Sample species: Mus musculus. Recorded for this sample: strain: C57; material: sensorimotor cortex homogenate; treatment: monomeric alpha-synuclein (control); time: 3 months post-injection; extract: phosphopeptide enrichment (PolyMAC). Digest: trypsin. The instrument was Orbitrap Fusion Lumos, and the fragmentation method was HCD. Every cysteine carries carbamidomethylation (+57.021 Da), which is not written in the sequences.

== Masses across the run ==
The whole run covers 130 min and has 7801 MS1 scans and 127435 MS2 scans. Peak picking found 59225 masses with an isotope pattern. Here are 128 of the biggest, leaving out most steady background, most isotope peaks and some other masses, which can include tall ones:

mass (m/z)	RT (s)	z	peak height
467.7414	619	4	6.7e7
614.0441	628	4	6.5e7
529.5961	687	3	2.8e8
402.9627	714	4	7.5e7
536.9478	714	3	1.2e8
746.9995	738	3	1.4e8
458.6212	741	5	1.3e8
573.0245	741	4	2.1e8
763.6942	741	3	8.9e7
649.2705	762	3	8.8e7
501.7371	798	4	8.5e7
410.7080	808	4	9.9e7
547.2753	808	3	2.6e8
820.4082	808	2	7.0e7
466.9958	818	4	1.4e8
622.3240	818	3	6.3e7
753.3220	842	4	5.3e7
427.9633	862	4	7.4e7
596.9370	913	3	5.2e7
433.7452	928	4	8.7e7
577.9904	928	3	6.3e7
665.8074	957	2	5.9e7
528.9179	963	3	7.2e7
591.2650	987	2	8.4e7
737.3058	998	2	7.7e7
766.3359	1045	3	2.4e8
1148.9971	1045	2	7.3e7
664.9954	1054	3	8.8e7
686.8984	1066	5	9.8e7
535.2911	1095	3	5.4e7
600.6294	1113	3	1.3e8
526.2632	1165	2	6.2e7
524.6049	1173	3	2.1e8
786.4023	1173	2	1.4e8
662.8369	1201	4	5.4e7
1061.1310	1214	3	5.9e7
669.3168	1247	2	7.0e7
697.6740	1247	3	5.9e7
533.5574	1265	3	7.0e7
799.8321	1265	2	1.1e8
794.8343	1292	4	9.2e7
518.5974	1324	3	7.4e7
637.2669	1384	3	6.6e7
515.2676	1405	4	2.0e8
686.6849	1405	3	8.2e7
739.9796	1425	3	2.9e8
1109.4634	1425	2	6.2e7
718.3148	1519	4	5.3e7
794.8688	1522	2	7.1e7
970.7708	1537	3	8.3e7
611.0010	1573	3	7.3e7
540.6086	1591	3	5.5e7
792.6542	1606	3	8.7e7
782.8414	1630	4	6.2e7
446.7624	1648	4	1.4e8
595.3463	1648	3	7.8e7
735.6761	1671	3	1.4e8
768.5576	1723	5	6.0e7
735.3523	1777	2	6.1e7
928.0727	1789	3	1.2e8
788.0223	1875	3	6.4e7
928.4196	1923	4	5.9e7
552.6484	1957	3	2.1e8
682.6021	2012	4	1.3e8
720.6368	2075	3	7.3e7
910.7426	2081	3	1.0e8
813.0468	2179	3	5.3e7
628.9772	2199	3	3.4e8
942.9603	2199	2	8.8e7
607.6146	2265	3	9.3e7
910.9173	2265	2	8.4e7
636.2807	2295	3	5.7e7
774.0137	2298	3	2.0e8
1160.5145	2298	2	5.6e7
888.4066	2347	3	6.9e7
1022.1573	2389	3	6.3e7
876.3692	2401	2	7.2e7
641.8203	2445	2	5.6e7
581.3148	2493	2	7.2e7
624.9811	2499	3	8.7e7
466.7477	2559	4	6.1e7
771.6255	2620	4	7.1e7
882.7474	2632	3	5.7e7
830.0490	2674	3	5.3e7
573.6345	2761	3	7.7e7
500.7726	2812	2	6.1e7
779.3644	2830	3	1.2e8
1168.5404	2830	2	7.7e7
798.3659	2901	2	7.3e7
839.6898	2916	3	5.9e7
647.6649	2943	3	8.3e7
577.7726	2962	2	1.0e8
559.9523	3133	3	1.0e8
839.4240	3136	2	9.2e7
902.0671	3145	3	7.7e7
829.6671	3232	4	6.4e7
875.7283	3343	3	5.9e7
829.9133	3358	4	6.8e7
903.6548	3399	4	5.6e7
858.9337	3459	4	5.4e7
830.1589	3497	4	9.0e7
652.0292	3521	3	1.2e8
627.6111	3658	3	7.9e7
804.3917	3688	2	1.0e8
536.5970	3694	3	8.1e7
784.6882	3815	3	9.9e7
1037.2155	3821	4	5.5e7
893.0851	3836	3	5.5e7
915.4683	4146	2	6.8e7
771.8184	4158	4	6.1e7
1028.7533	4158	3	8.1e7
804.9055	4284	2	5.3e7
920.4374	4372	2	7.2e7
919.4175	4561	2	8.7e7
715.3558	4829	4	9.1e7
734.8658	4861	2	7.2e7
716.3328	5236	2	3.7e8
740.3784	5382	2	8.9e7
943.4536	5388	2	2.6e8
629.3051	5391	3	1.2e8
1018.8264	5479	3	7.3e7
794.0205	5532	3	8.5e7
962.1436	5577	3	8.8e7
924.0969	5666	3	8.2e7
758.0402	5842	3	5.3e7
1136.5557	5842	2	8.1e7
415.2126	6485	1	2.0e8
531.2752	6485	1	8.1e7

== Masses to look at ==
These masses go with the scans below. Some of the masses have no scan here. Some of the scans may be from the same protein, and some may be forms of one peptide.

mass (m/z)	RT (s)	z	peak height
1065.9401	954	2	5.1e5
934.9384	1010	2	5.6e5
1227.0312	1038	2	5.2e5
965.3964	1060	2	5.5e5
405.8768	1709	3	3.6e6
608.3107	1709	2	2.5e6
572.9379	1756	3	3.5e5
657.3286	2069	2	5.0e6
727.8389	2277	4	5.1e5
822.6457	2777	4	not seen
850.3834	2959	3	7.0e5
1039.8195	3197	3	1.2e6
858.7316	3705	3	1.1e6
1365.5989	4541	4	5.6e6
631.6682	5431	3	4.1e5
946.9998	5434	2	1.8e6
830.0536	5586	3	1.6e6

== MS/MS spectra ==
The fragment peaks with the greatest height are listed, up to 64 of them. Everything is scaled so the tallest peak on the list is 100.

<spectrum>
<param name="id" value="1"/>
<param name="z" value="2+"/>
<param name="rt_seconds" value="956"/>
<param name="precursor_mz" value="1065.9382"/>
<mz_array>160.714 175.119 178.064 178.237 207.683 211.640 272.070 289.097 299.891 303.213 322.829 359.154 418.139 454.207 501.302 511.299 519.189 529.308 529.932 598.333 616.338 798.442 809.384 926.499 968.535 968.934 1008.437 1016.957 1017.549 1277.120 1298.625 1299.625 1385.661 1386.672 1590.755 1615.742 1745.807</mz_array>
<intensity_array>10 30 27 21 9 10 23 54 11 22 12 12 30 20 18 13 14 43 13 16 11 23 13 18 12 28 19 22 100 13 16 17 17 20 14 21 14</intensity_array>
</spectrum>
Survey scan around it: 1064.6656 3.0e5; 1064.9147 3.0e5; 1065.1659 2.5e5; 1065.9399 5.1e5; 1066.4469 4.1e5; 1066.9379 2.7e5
Candidates:
1. CQETESNEEQSIS[Phospho]PEKR, probability 75%
2. CQETESNEEQS[Phospho]ISPEKR, probability 25%
Protein: A-kinase anchor protein 12 (Akap12, Q9WTQ5)
Fragment annotation (best match): 175.119 -> y1, 272.070 -> b2-NH3, 289.097 -> b2, 303.213 -> y2, 359.154 -> internal QET, 418.139 -> b3, 511.299 -> y4-H2O, 519.189 -> b4, 529.308 -> y4, 598.333 -> y5-H3PO4, 798.442 -> y7-H3PO4, 809.384 -> y6, 926.499 -> y8-H3PO4, 1298.625 -> y11-H3PO4, 1299.625 -> y11-H3PO4 iso1, 1385.661 -> y12-H3PO4, 1386.672 -> y12-H3PO4 iso1, 1615.742 -> y14-H3PO4

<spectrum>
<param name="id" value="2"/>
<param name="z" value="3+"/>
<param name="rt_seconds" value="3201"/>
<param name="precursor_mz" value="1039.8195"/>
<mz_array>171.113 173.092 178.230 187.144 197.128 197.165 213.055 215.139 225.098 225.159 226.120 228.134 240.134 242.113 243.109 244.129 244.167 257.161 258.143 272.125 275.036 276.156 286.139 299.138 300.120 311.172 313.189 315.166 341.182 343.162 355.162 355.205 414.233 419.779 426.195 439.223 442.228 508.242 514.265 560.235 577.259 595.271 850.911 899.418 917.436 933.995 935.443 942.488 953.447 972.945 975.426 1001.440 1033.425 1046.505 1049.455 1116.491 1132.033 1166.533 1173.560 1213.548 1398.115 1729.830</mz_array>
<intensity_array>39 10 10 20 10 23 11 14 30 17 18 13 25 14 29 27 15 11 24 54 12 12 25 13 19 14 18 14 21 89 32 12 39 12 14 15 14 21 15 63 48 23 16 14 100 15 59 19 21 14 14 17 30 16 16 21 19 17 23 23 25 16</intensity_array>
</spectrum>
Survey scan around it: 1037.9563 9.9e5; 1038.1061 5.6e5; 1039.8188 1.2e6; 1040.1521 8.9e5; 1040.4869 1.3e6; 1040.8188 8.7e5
Candidates:
1. AVDGVTLTGINQTGDQSGQNKPGSVSS[Phospho]YEK, probability 70%
2. AVDGVTLTGINQTGDQSGQNKPGSVS[Phospho]SYEK, probability 20%
Protein: Protein kinase C and casein kinase substrate in neurons 2 (Pacsin2, A0A2R8W6S4)
Fragment annotation (best match): 171.113 -> b2, 226.120 -> internal GSV-H2O, 242.113 -> internal PGS, 244.129 -> internal GSV, 258.143 -> a3, 272.125 -> internal VDG, 276.156 -> y2, 286.139 -> b3, 315.166 -> a4, 341.182 -> internal PGSV, 343.162 -> b4, 414.233 -> a5, 439.223 -> y3, 442.228 -> b5, 508.242 -> y4-H3PO4, 595.271 -> y5-H3PO4, 935.443 -> y9-H3PO4, 1033.425 -> y9, 1132.033 -> y22-H3PO4 2+

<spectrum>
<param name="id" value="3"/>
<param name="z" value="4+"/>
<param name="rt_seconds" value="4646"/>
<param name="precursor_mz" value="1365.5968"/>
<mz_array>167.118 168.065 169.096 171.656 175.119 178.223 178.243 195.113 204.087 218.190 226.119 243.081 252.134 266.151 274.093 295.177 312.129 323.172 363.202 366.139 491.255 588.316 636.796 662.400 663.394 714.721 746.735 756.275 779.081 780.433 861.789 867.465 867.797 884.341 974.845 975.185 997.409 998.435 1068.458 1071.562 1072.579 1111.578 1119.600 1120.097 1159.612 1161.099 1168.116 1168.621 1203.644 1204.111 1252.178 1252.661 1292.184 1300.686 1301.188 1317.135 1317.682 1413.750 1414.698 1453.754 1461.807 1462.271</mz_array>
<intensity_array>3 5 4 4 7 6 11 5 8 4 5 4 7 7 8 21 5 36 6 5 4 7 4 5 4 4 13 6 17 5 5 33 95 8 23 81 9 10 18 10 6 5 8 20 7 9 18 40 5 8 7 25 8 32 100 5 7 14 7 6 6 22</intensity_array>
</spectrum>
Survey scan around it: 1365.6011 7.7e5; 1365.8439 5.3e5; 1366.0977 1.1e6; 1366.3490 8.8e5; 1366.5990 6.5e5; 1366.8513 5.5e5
Candidates: unassigned

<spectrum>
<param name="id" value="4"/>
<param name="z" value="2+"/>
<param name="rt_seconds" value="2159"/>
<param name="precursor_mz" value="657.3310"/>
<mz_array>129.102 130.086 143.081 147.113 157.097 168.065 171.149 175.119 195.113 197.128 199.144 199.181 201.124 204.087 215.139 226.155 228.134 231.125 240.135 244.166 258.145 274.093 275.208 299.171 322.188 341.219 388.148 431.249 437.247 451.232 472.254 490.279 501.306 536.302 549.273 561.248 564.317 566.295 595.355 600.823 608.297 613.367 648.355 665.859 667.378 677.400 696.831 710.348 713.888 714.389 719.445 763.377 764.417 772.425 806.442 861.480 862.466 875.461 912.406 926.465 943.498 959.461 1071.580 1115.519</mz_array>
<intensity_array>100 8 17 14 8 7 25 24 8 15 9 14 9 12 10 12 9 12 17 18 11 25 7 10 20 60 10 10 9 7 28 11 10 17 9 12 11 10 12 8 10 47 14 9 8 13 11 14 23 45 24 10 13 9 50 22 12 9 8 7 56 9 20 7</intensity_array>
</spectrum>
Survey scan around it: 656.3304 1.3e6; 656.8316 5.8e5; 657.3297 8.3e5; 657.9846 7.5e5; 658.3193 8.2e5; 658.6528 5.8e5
Candidates:
1. VVDNS[Phospho]PPALPPK, probability 90%
Protein: CRK SH3-binding GNRP (Rapgef1, Q3UHC1)
Fragment annotation: 129.102 -> y1-H2O, 130.086 -> y1-NH3, 147.113 -> y1, 171.149 -> a2, 199.144 -> b2, 226.155 -> y2-H2O, 244.166 -> y2, 341.219 -> y3, 719.445 -> y7, 875.461 -> b9-H3PO4, 1115.519 -> y10

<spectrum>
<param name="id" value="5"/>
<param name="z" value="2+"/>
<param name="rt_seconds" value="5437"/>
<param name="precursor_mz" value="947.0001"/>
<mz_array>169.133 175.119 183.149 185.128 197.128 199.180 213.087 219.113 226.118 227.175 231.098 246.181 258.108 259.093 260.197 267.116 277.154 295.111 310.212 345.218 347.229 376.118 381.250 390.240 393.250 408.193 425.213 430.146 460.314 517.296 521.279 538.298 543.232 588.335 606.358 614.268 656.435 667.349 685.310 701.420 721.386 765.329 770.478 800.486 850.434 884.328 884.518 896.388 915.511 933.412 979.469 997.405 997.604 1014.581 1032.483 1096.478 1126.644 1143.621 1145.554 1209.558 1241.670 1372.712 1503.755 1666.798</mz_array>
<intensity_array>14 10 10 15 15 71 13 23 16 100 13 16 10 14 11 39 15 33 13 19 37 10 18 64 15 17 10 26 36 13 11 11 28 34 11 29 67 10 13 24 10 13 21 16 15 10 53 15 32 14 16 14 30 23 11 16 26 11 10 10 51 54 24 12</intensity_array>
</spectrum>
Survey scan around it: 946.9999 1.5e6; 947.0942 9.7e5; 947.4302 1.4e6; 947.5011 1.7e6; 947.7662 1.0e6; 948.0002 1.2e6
Candidates:
1. ILYMMDEINNPVLTVK, probability 99%
Protein: Cytochrome c oxidase subunit 2 (Mtco2, P00405)
Fragment annotation: 169.133 -> internal PV-CO, 197.128 -> internal PV, 199.180 -> a2, 227.175 -> b2, 246.181 -> y2, 267.116 -> internal YM-CO, 277.154 -> internal LY, 295.111 -> internal YM, 310.212 -> internal PVL, 347.229 -> y3, 376.118 -> internal MDE, 390.240 -> b3, 408.193 -> internal LYM, 425.213 -> internal NNPV, 460.314 -> y4, 521.279 -> b4, 656.435 -> y6, 770.478 -> y7, 884.518 -> y8, 896.388 -> b7, 997.604 -> y9, 1126.644 -> y10, 1241.670 -> y11, 1372.712 -> y12, 1503.755 -> y13

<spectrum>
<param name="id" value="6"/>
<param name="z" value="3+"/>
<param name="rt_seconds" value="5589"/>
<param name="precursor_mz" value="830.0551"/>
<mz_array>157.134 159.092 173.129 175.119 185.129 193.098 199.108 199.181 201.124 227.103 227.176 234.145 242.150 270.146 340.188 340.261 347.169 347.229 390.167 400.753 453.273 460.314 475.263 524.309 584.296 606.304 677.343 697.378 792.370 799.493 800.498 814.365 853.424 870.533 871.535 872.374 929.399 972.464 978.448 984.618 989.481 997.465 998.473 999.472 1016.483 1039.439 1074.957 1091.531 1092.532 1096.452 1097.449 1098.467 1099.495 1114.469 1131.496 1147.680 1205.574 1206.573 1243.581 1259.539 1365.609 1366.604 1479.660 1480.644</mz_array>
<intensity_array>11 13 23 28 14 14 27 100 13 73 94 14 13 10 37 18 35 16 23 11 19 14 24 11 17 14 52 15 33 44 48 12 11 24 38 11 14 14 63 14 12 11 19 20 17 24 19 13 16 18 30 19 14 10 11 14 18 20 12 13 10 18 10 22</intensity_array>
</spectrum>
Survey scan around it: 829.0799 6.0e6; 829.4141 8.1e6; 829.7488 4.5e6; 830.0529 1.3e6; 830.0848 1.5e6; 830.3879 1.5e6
Candidates:
1. LLLAGYDDFN[Deamidated]CNIWDAMKGDR, probability 75%
2. LLLAGYDDFNCN[Deamidated]IWDAMKGDR, probability 20%
Protein: Guanine nucleotide-binding protein G(I)/G(S)/G(T) subunit beta-2 (Gnb2, P62880)
Fragment annotation (best match): 157.134 -> internal LA-CO, 159.092 -> immonium W, 175.119 -> y1, 185.129 -> internal LA, 199.181 -> a2, 227.176 -> b2, 242.150 -> internal LAG, 340.261 -> b3, 347.169 -> y3, 475.263 -> y4, 606.304 -> y5, 677.343 -> y6, 792.370 -> y7, 814.365 -> y13 2+, 978.448 -> y8, 1039.439 -> y17 2+, 1074.957 -> y18 2+, 1091.531 -> y9, 1092.532 -> y9 iso1, 1131.496 -> y19 2+, 1205.574 -> y10, 1206.573 -> y10 iso1, 1365.609 -> y11, 1480.644 -> y12

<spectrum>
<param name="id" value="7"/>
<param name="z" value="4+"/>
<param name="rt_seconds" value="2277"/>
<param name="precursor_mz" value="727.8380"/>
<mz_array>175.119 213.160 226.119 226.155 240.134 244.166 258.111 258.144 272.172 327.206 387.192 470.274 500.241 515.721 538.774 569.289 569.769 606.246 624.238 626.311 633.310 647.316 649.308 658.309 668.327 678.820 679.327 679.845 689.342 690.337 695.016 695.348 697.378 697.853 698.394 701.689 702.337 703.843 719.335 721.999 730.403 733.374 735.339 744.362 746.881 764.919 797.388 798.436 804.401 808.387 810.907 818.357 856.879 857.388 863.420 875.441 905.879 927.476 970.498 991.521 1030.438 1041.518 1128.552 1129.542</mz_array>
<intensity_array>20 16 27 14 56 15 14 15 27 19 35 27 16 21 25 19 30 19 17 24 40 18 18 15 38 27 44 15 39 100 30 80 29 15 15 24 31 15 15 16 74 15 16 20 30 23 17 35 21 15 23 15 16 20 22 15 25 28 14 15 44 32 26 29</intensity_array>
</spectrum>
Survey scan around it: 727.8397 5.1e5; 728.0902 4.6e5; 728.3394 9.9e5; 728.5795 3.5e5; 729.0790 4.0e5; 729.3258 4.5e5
Candidates:
1. EKEPTKPLES[Phospho]PTS[Phospho]PVSNETTSSFKK, probability 55%
2. EKEPTKPLES[Phospho]PT[Phospho]SPVSNETTSSFKK, probability 10%
3. EKEPT[Phospho]KPLES[Phospho]PTSPVSNETTSSFKK, probability 10%
4. EKEPT[Phospho]KPLESPTS[Phospho]PVSNETTSSFKK, probability 5%
Protein: A-kinase anchor protein 12 (Akap12, Q9WTQ5), if the peptide is right
Fragment annotation (best match): 240.134 -> b2-H2O, 258.144 -> b2, 798.436 -> y7, 927.476 -> y8, 1041.518 -> y9, 1128.552 -> y10

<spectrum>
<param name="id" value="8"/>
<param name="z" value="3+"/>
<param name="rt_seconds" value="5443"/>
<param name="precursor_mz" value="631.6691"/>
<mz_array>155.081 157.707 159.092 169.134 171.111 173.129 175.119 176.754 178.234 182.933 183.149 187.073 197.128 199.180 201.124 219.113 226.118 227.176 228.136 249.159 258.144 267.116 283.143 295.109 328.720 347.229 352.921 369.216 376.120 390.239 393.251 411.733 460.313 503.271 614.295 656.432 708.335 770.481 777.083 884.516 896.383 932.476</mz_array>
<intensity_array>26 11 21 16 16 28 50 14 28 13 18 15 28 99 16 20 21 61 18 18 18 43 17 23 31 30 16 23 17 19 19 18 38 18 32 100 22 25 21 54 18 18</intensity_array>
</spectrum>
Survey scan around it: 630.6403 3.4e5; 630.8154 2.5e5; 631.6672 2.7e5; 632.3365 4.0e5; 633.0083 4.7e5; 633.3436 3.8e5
Same neutral mass as scan 5, at another charge and at about the same time. Shared peaks include that scan's b2, b3, b7, y3, y4, y6, y7 and y8.
Candidates:
1. ILYMMDEINNPVLTVK, probability 99%
Protein: Cytochrome c oxidase subunit 2 (Mtco2, P00405)
Fragment annotation: 169.134 -> internal PV-CO, 173.129 -> internal TV-CO, 197.128 -> internal PV, 199.180 -> a2, 201.124 -> internal TV, 227.176 -> b2, 228.136 -> internal IN, 267.116 -> internal YM-CO, 295.109 -> internal YM, 328.720 -> y6 2+, 347.229 -> y3, 376.120 -> internal MDE, 390.239 -> b3, 460.313 -> y4, 503.271 -> b4-H2O, 656.432 -> y6, 770.481 -> y7, 884.516 -> y8, 896.383 -> b7

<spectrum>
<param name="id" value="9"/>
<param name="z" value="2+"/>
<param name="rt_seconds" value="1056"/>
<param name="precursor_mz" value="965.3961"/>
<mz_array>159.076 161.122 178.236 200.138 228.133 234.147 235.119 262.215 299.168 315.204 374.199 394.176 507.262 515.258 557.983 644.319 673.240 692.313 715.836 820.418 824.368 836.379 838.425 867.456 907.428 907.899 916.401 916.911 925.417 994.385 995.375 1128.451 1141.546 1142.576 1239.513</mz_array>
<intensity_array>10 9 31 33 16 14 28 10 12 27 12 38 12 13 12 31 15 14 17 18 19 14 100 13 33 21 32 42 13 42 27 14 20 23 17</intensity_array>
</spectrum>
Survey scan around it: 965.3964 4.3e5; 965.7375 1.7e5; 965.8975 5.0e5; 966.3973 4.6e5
Candidates:
1. GTEDGSGSPHS[Phospho]PPHLCSK, probability 75%
2. GTEDGSGS[Phospho]PHSPPHLCSK, probability 10%
Protein: Serine/threonine-protein kinase WNK1 (Wnk1, P83741)
Fragment annotation (best match): 159.076 -> b2, 234.147 -> y2, 235.119 -> internal PH, 394.176 -> y3, 507.262 -> y4, 644.319 -> y5, 673.240 -> b8-H2O, 820.418 -> y7-H2O, 838.425 -> y7, 907.428 -> y8-H3PO4, 916.401 -> precursor-H3PO4 2+, 916.911 -> precursor-H3PO4 2+ iso1, 994.385 -> b11-H3PO4, 1141.546 -> y10-H3PO4, 1239.513 -> y10

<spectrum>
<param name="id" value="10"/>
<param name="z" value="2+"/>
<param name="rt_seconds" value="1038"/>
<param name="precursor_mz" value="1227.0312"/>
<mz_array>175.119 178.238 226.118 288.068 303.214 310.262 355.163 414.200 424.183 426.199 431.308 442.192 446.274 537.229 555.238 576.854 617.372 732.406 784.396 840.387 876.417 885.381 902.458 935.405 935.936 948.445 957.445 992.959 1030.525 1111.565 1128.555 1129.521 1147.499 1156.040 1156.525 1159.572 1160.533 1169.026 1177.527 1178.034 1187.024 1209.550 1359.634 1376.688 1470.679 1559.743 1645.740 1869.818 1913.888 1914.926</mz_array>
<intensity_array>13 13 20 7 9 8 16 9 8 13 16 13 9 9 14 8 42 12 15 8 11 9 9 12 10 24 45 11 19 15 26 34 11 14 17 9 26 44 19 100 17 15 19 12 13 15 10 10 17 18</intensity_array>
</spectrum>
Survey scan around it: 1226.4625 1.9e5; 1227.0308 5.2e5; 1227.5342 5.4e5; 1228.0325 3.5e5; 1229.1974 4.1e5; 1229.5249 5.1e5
Candidates:
1. GPSEAPQEAEAEEGATS[Phospho]DGEKKR, probability 80%
2. GPSEAPQEAEAEEGAT[Phospho]SDGEKKR, probability 20%
Protein: A-kinase anchor protein 12 (Akap12, Q9WTQ5)
Fragment annotation (best match): 175.119 -> y1, 226.118 -> internal PQ, 303.214 -> y2, 355.163 -> internal PQE, 414.200 -> a5, 424.183 -> b5-H2O, 426.199 -> internal EAPQ, 431.308 -> y3, 442.192 -> b5, 555.238 -> internal PQEAE, 617.372 -> y5, 732.406 -> y6, 957.445 -> y18-H3PO4 2+, 992.959 -> y19-H3PO4 2+, 1030.525 -> y10-H3PO4, 1159.572 -> y11-H3PO4, 1178.034 -> precursor-H3PO4 2+, 1913.888 -> y18-H3PO4

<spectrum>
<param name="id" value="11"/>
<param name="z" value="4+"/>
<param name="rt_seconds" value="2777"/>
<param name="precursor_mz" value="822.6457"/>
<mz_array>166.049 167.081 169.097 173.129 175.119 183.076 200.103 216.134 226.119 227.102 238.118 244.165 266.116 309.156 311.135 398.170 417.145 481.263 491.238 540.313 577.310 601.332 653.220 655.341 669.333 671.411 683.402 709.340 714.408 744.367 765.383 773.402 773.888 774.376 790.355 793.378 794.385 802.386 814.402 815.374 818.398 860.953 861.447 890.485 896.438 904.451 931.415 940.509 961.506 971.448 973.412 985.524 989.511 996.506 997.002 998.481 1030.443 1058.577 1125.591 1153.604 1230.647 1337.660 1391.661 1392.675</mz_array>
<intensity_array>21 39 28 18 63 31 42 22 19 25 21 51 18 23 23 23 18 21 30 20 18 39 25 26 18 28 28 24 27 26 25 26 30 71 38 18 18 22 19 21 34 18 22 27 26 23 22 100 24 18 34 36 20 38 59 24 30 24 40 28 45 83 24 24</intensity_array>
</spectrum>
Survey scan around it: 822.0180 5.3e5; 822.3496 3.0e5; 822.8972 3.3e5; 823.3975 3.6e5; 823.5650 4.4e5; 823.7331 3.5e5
Candidates:
1. QGRPS[Phospho]PTS[Phospho]PVKPSSPASKPDGQPELPLTDR at M+1, probability 50%
2. QGRPS[Phospho]PT[Phospho]SPVKPSSPASKPDGQPELPLTDR at M+1, probability 10%
3. QGRPSPT[Phospho]S[Phospho]PVKPSSPASKPDGQPELPLTDR at M+1, probability 10%
4. QGRPS[Phospho]PTSPVKPSS[Phospho]PASKPDGQPELPLTDR at M+1, probability 5%
Protein: CRK SH3-binding GNRP (Rapgef1, Q3UHC1), if the peptide is right
Fragment annotation (best match): 175.119 -> y1, 601.332 -> y5, 669.333 -> y12 2+, 714.408 -> y6, 815.374 -> b23 3+, 860.953 -> y16 2+, 861.447 -> y16 2+ iso1, 904.451 -> y17 2+, 940.509 -> y8, 996.506 -> y19 2+, 997.002 -> y19 2+ iso1, 1125.591 -> y10, 1337.660 -> y12

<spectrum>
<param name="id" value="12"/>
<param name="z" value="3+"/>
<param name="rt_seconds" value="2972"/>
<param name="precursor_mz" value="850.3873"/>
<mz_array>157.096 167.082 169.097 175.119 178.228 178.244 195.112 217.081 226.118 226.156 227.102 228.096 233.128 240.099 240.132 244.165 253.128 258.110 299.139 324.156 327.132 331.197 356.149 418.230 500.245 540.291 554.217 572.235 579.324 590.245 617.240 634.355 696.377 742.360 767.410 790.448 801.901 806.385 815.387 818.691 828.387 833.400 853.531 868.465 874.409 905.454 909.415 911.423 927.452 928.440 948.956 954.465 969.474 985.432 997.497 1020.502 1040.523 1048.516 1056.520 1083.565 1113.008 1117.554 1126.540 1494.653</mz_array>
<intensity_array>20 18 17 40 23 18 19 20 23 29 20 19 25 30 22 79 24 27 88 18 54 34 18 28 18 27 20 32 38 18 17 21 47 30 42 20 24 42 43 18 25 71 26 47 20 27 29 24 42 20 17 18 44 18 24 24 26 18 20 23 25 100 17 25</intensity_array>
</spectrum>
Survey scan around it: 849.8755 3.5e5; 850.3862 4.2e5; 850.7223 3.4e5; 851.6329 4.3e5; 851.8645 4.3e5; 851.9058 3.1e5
Candidates:
1. KSEQPEEVLSS[Phospho]EEETAGVEHVR, probability 45%
2. KSEQPEEVLS[Phospho]SEEETAGVEHVR, probability 40%
Protein: Receptor-type tyrosine-protein phosphatase N2 (Ptprn2, P80560)
Fragment annotation (best match): 175.119 -> y1, 540.291 -> y4, 696.377 -> y6, 767.410 -> y7, 828.387 -> b7, 868.465 -> y8, 909.415 -> b8-H2O, 927.452 -> b8, 997.497 -> y9, 1040.523 -> b9, 1126.540 -> y10

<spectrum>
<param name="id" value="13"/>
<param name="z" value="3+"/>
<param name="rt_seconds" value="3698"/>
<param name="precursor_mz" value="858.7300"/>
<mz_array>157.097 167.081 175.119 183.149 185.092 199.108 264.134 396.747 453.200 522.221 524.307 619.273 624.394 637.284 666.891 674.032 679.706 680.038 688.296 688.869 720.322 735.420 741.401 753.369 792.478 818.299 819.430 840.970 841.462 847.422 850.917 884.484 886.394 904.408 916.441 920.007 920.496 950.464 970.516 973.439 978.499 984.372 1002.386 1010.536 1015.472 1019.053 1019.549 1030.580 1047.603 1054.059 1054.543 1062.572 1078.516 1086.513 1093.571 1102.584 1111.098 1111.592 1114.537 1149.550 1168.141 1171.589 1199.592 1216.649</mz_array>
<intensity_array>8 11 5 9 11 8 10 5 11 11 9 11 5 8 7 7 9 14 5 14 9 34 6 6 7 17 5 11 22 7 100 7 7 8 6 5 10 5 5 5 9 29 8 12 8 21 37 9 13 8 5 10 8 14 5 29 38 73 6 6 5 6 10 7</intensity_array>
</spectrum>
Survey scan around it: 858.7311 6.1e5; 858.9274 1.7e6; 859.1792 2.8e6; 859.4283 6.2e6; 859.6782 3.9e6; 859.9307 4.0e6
Candidates:
1. LSELDDRADALQAGAS[Phospho]QFETSAAK, probability 70%
2. LSELDDRADALQAGASQFETS[Phospho]AAK, probability 10%
3. LSELDDRADALQAGASQFET[Phospho]SAAK, probability 10%
Protein: Vesicle-associated membrane protein 2 (Vamp2, P63044) (or a close relative)
Fragment annotation (best match): 688.296 -> y13 2+, 753.369 -> y7, 950.464 -> y9-H3PO4, 1015.472 -> b9, 1078.516 -> y11-H3PO4, 1086.513 -> b10, 1149.550 -> y12-H3PO4, 1199.592 -> b11

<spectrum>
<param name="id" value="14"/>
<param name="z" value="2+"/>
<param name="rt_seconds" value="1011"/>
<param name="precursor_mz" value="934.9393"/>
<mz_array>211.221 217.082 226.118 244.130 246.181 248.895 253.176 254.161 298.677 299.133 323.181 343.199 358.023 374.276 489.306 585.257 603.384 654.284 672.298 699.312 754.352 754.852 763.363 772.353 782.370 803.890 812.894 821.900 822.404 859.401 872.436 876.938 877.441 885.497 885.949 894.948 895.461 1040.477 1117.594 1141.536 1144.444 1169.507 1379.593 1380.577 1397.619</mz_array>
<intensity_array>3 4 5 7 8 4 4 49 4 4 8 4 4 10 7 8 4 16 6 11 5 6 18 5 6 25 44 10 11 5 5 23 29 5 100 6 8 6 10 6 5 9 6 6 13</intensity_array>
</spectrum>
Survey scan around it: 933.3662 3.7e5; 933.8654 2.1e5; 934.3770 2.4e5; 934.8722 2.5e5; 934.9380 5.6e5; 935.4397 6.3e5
Candidates:
1. RPS[Phospho]ESDKEEELDKVK, probability 75%
2. RPSES[Phospho]DKEEELDKVK, probability 25%
Protein: A-kinase anchor protein 12 (Akap12, Q9WTQ5)
Fragment annotation (best match): 217.082 -> internal ES, 244.130 -> internal DK, 246.181 -> y2, 254.161 -> b2, 323.181 -> b3-H3PO4, 343.199 -> internal DKV, 374.276 -> y3, 489.306 -> y4, 585.257 -> b10-H3PO4 2+, 654.284 -> b6-H3PO4, 699.312 -> b12-H3PO4 2+, 763.363 -> b13-H3PO4 2+, 782.370 -> b7-H3PO4, 812.894 -> b14-H3PO4 2+, 885.949 -> precursor-H3PO4 2+, 1040.477 -> b9-H3PO4, 1117.594 -> y9, 1169.507 -> b10-H3PO4, 1380.577 -> b11, 1397.619 -> b12-H3PO4

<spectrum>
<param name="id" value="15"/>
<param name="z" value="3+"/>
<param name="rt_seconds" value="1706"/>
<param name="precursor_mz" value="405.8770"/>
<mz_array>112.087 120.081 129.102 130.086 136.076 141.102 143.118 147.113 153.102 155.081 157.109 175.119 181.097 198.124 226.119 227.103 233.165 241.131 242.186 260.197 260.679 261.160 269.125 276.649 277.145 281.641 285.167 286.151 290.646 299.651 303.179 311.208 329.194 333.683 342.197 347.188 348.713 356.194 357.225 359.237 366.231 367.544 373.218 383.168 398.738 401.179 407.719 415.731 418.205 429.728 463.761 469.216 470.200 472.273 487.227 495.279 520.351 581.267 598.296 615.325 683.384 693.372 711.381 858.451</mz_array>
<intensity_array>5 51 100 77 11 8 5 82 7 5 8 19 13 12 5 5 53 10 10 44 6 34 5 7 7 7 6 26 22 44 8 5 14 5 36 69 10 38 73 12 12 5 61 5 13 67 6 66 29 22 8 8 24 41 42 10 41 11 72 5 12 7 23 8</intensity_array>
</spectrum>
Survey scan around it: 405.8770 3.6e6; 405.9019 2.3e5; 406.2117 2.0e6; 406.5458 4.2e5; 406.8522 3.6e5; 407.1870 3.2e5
Candidates:
1. REDS[Phospho]KLFLK, probability 99%
Protein: Large neutral amino acids transporter small subunit 4 (Slc43a2, Q8CGA3)
Fragment annotation: 112.087 -> immonium R-NH3, 120.081 -> immonium F, 129.102 -> y1-H2O, 130.086 -> y1-NH3, 147.113 -> y1, 233.165 -> internal LF-CO, 242.186 -> y2-H2O, 260.197 -> y2, 260.679 -> y4 2+, 261.160 -> internal LF, 269.125 -> b2-NH3, 286.151 -> b2, 299.651 -> b5-H3PO4 2+, 356.194 -> b6-H3PO4 2+, 359.237 -> y6-H3PO4 2+, 373.218 -> precursor-H3PO4 3+, 383.168 -> b3-H2O, 401.179 -> b3, 429.728 -> b7-H3PO4 2+, 470.200 -> b4-H3PO4, 520.351 -> y4, 598.296 -> b5-H3PO4, 711.381 -> b6-H3PO4, 858.451 -> b7-H3PO4

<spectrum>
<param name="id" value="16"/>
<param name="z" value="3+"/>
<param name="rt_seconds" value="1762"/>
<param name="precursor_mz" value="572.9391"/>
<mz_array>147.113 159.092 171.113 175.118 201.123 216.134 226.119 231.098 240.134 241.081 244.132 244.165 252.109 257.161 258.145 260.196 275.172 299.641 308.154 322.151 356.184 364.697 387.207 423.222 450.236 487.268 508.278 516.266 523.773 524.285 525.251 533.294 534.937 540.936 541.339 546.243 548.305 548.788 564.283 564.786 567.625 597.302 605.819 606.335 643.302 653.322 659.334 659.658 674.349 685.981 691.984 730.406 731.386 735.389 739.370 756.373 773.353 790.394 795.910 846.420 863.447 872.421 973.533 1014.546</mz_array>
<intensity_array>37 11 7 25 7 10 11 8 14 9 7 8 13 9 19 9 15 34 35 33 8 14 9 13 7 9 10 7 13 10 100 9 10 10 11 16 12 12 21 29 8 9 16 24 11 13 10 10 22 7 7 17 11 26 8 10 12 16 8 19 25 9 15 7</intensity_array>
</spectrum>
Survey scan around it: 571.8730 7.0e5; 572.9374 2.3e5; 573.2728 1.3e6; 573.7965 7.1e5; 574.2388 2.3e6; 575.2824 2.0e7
Candidates:
1. HNPQS[Phospho]PLQESSATLK, probability 99%
Protein: Protein deacetylase HDAC6 (Hdac6, Q9Z2V5)
Fragment annotation: 147.113 -> y1, 252.109 -> b2, 260.196 -> y2, 322.151 -> b6-H3PO4 2+, 423.222 -> y8-H2O 2+, 546.243 -> b5-H3PO4, 735.389 -> y7, 756.373 -> b7-H3PO4, 846.420 -> y8-NH3, 863.447 -> y8

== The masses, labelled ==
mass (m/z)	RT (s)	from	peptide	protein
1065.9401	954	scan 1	CQETESNEEQSIS[Phospho]PEKR (site uncertain)	Akap12
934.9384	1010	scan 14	RPS[Phospho]ESDKEEELDKVK (site uncertain)	Akap12
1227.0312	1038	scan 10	GPSEAPQEAEAEEGATS[Phospho]DGEKKR (site uncertain)	Akap12
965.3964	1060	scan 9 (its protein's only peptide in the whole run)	GTEDGSGSPHS[Phospho]PPHLCSK (site uncertain)	Wnk1 (rests on one peptide)
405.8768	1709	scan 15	REDS[Phospho]KLFLK	Slc43a2
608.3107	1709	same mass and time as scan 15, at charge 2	REDS[Phospho]KLFLK	Slc43a2
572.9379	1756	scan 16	HNPQS[Phospho]PLQESSATLK	Hdac6
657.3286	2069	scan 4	VVDNS[Phospho]PPALPPK	Rapgef1
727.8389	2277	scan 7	EKEPTKPLES[Phospho]PTS[Phospho]PVSNETTSSFKK (uncertain)	Akap12, if the peptide is right
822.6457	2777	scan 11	QGRPS[Phospho]PTS[Phospho]PVKPSSPASKPDGQPELPLTDR at M+1 (uncertain)	Rapgef1, if the peptide is right
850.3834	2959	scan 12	KSEQPEEVLSS[Phospho]EEETAGVEHVR (site uncertain)	Ptprn2
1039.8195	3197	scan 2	AVDGVTLTGINQTGDQSGQNKPGSVSS[Phospho]YEK (site uncertain)	Pacsin2
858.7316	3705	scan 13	LSELDDRADALQAGAS[Phospho]QFETSAAK (site uncertain)	Vamp2 (or a close relative)
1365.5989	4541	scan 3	unknown	-
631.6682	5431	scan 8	ILYMMDEINNPVLTVK	Mtco2
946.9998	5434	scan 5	ILYMMDEINNPVLTVK	Mtco2
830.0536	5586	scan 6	LLLAGYDDFN[Deamidated]CNIWDAMKGDR (site uncertain)	Gnb2

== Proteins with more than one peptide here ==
- Scans 1, 10 and 14: 3 peptides of A-kinase anchor protein 12 (Akap12, Q9WTQ5). These scans cover residues 568-590, 611-625 and 1280-1296 of its 1684 residues. Scan 7 may belong here too.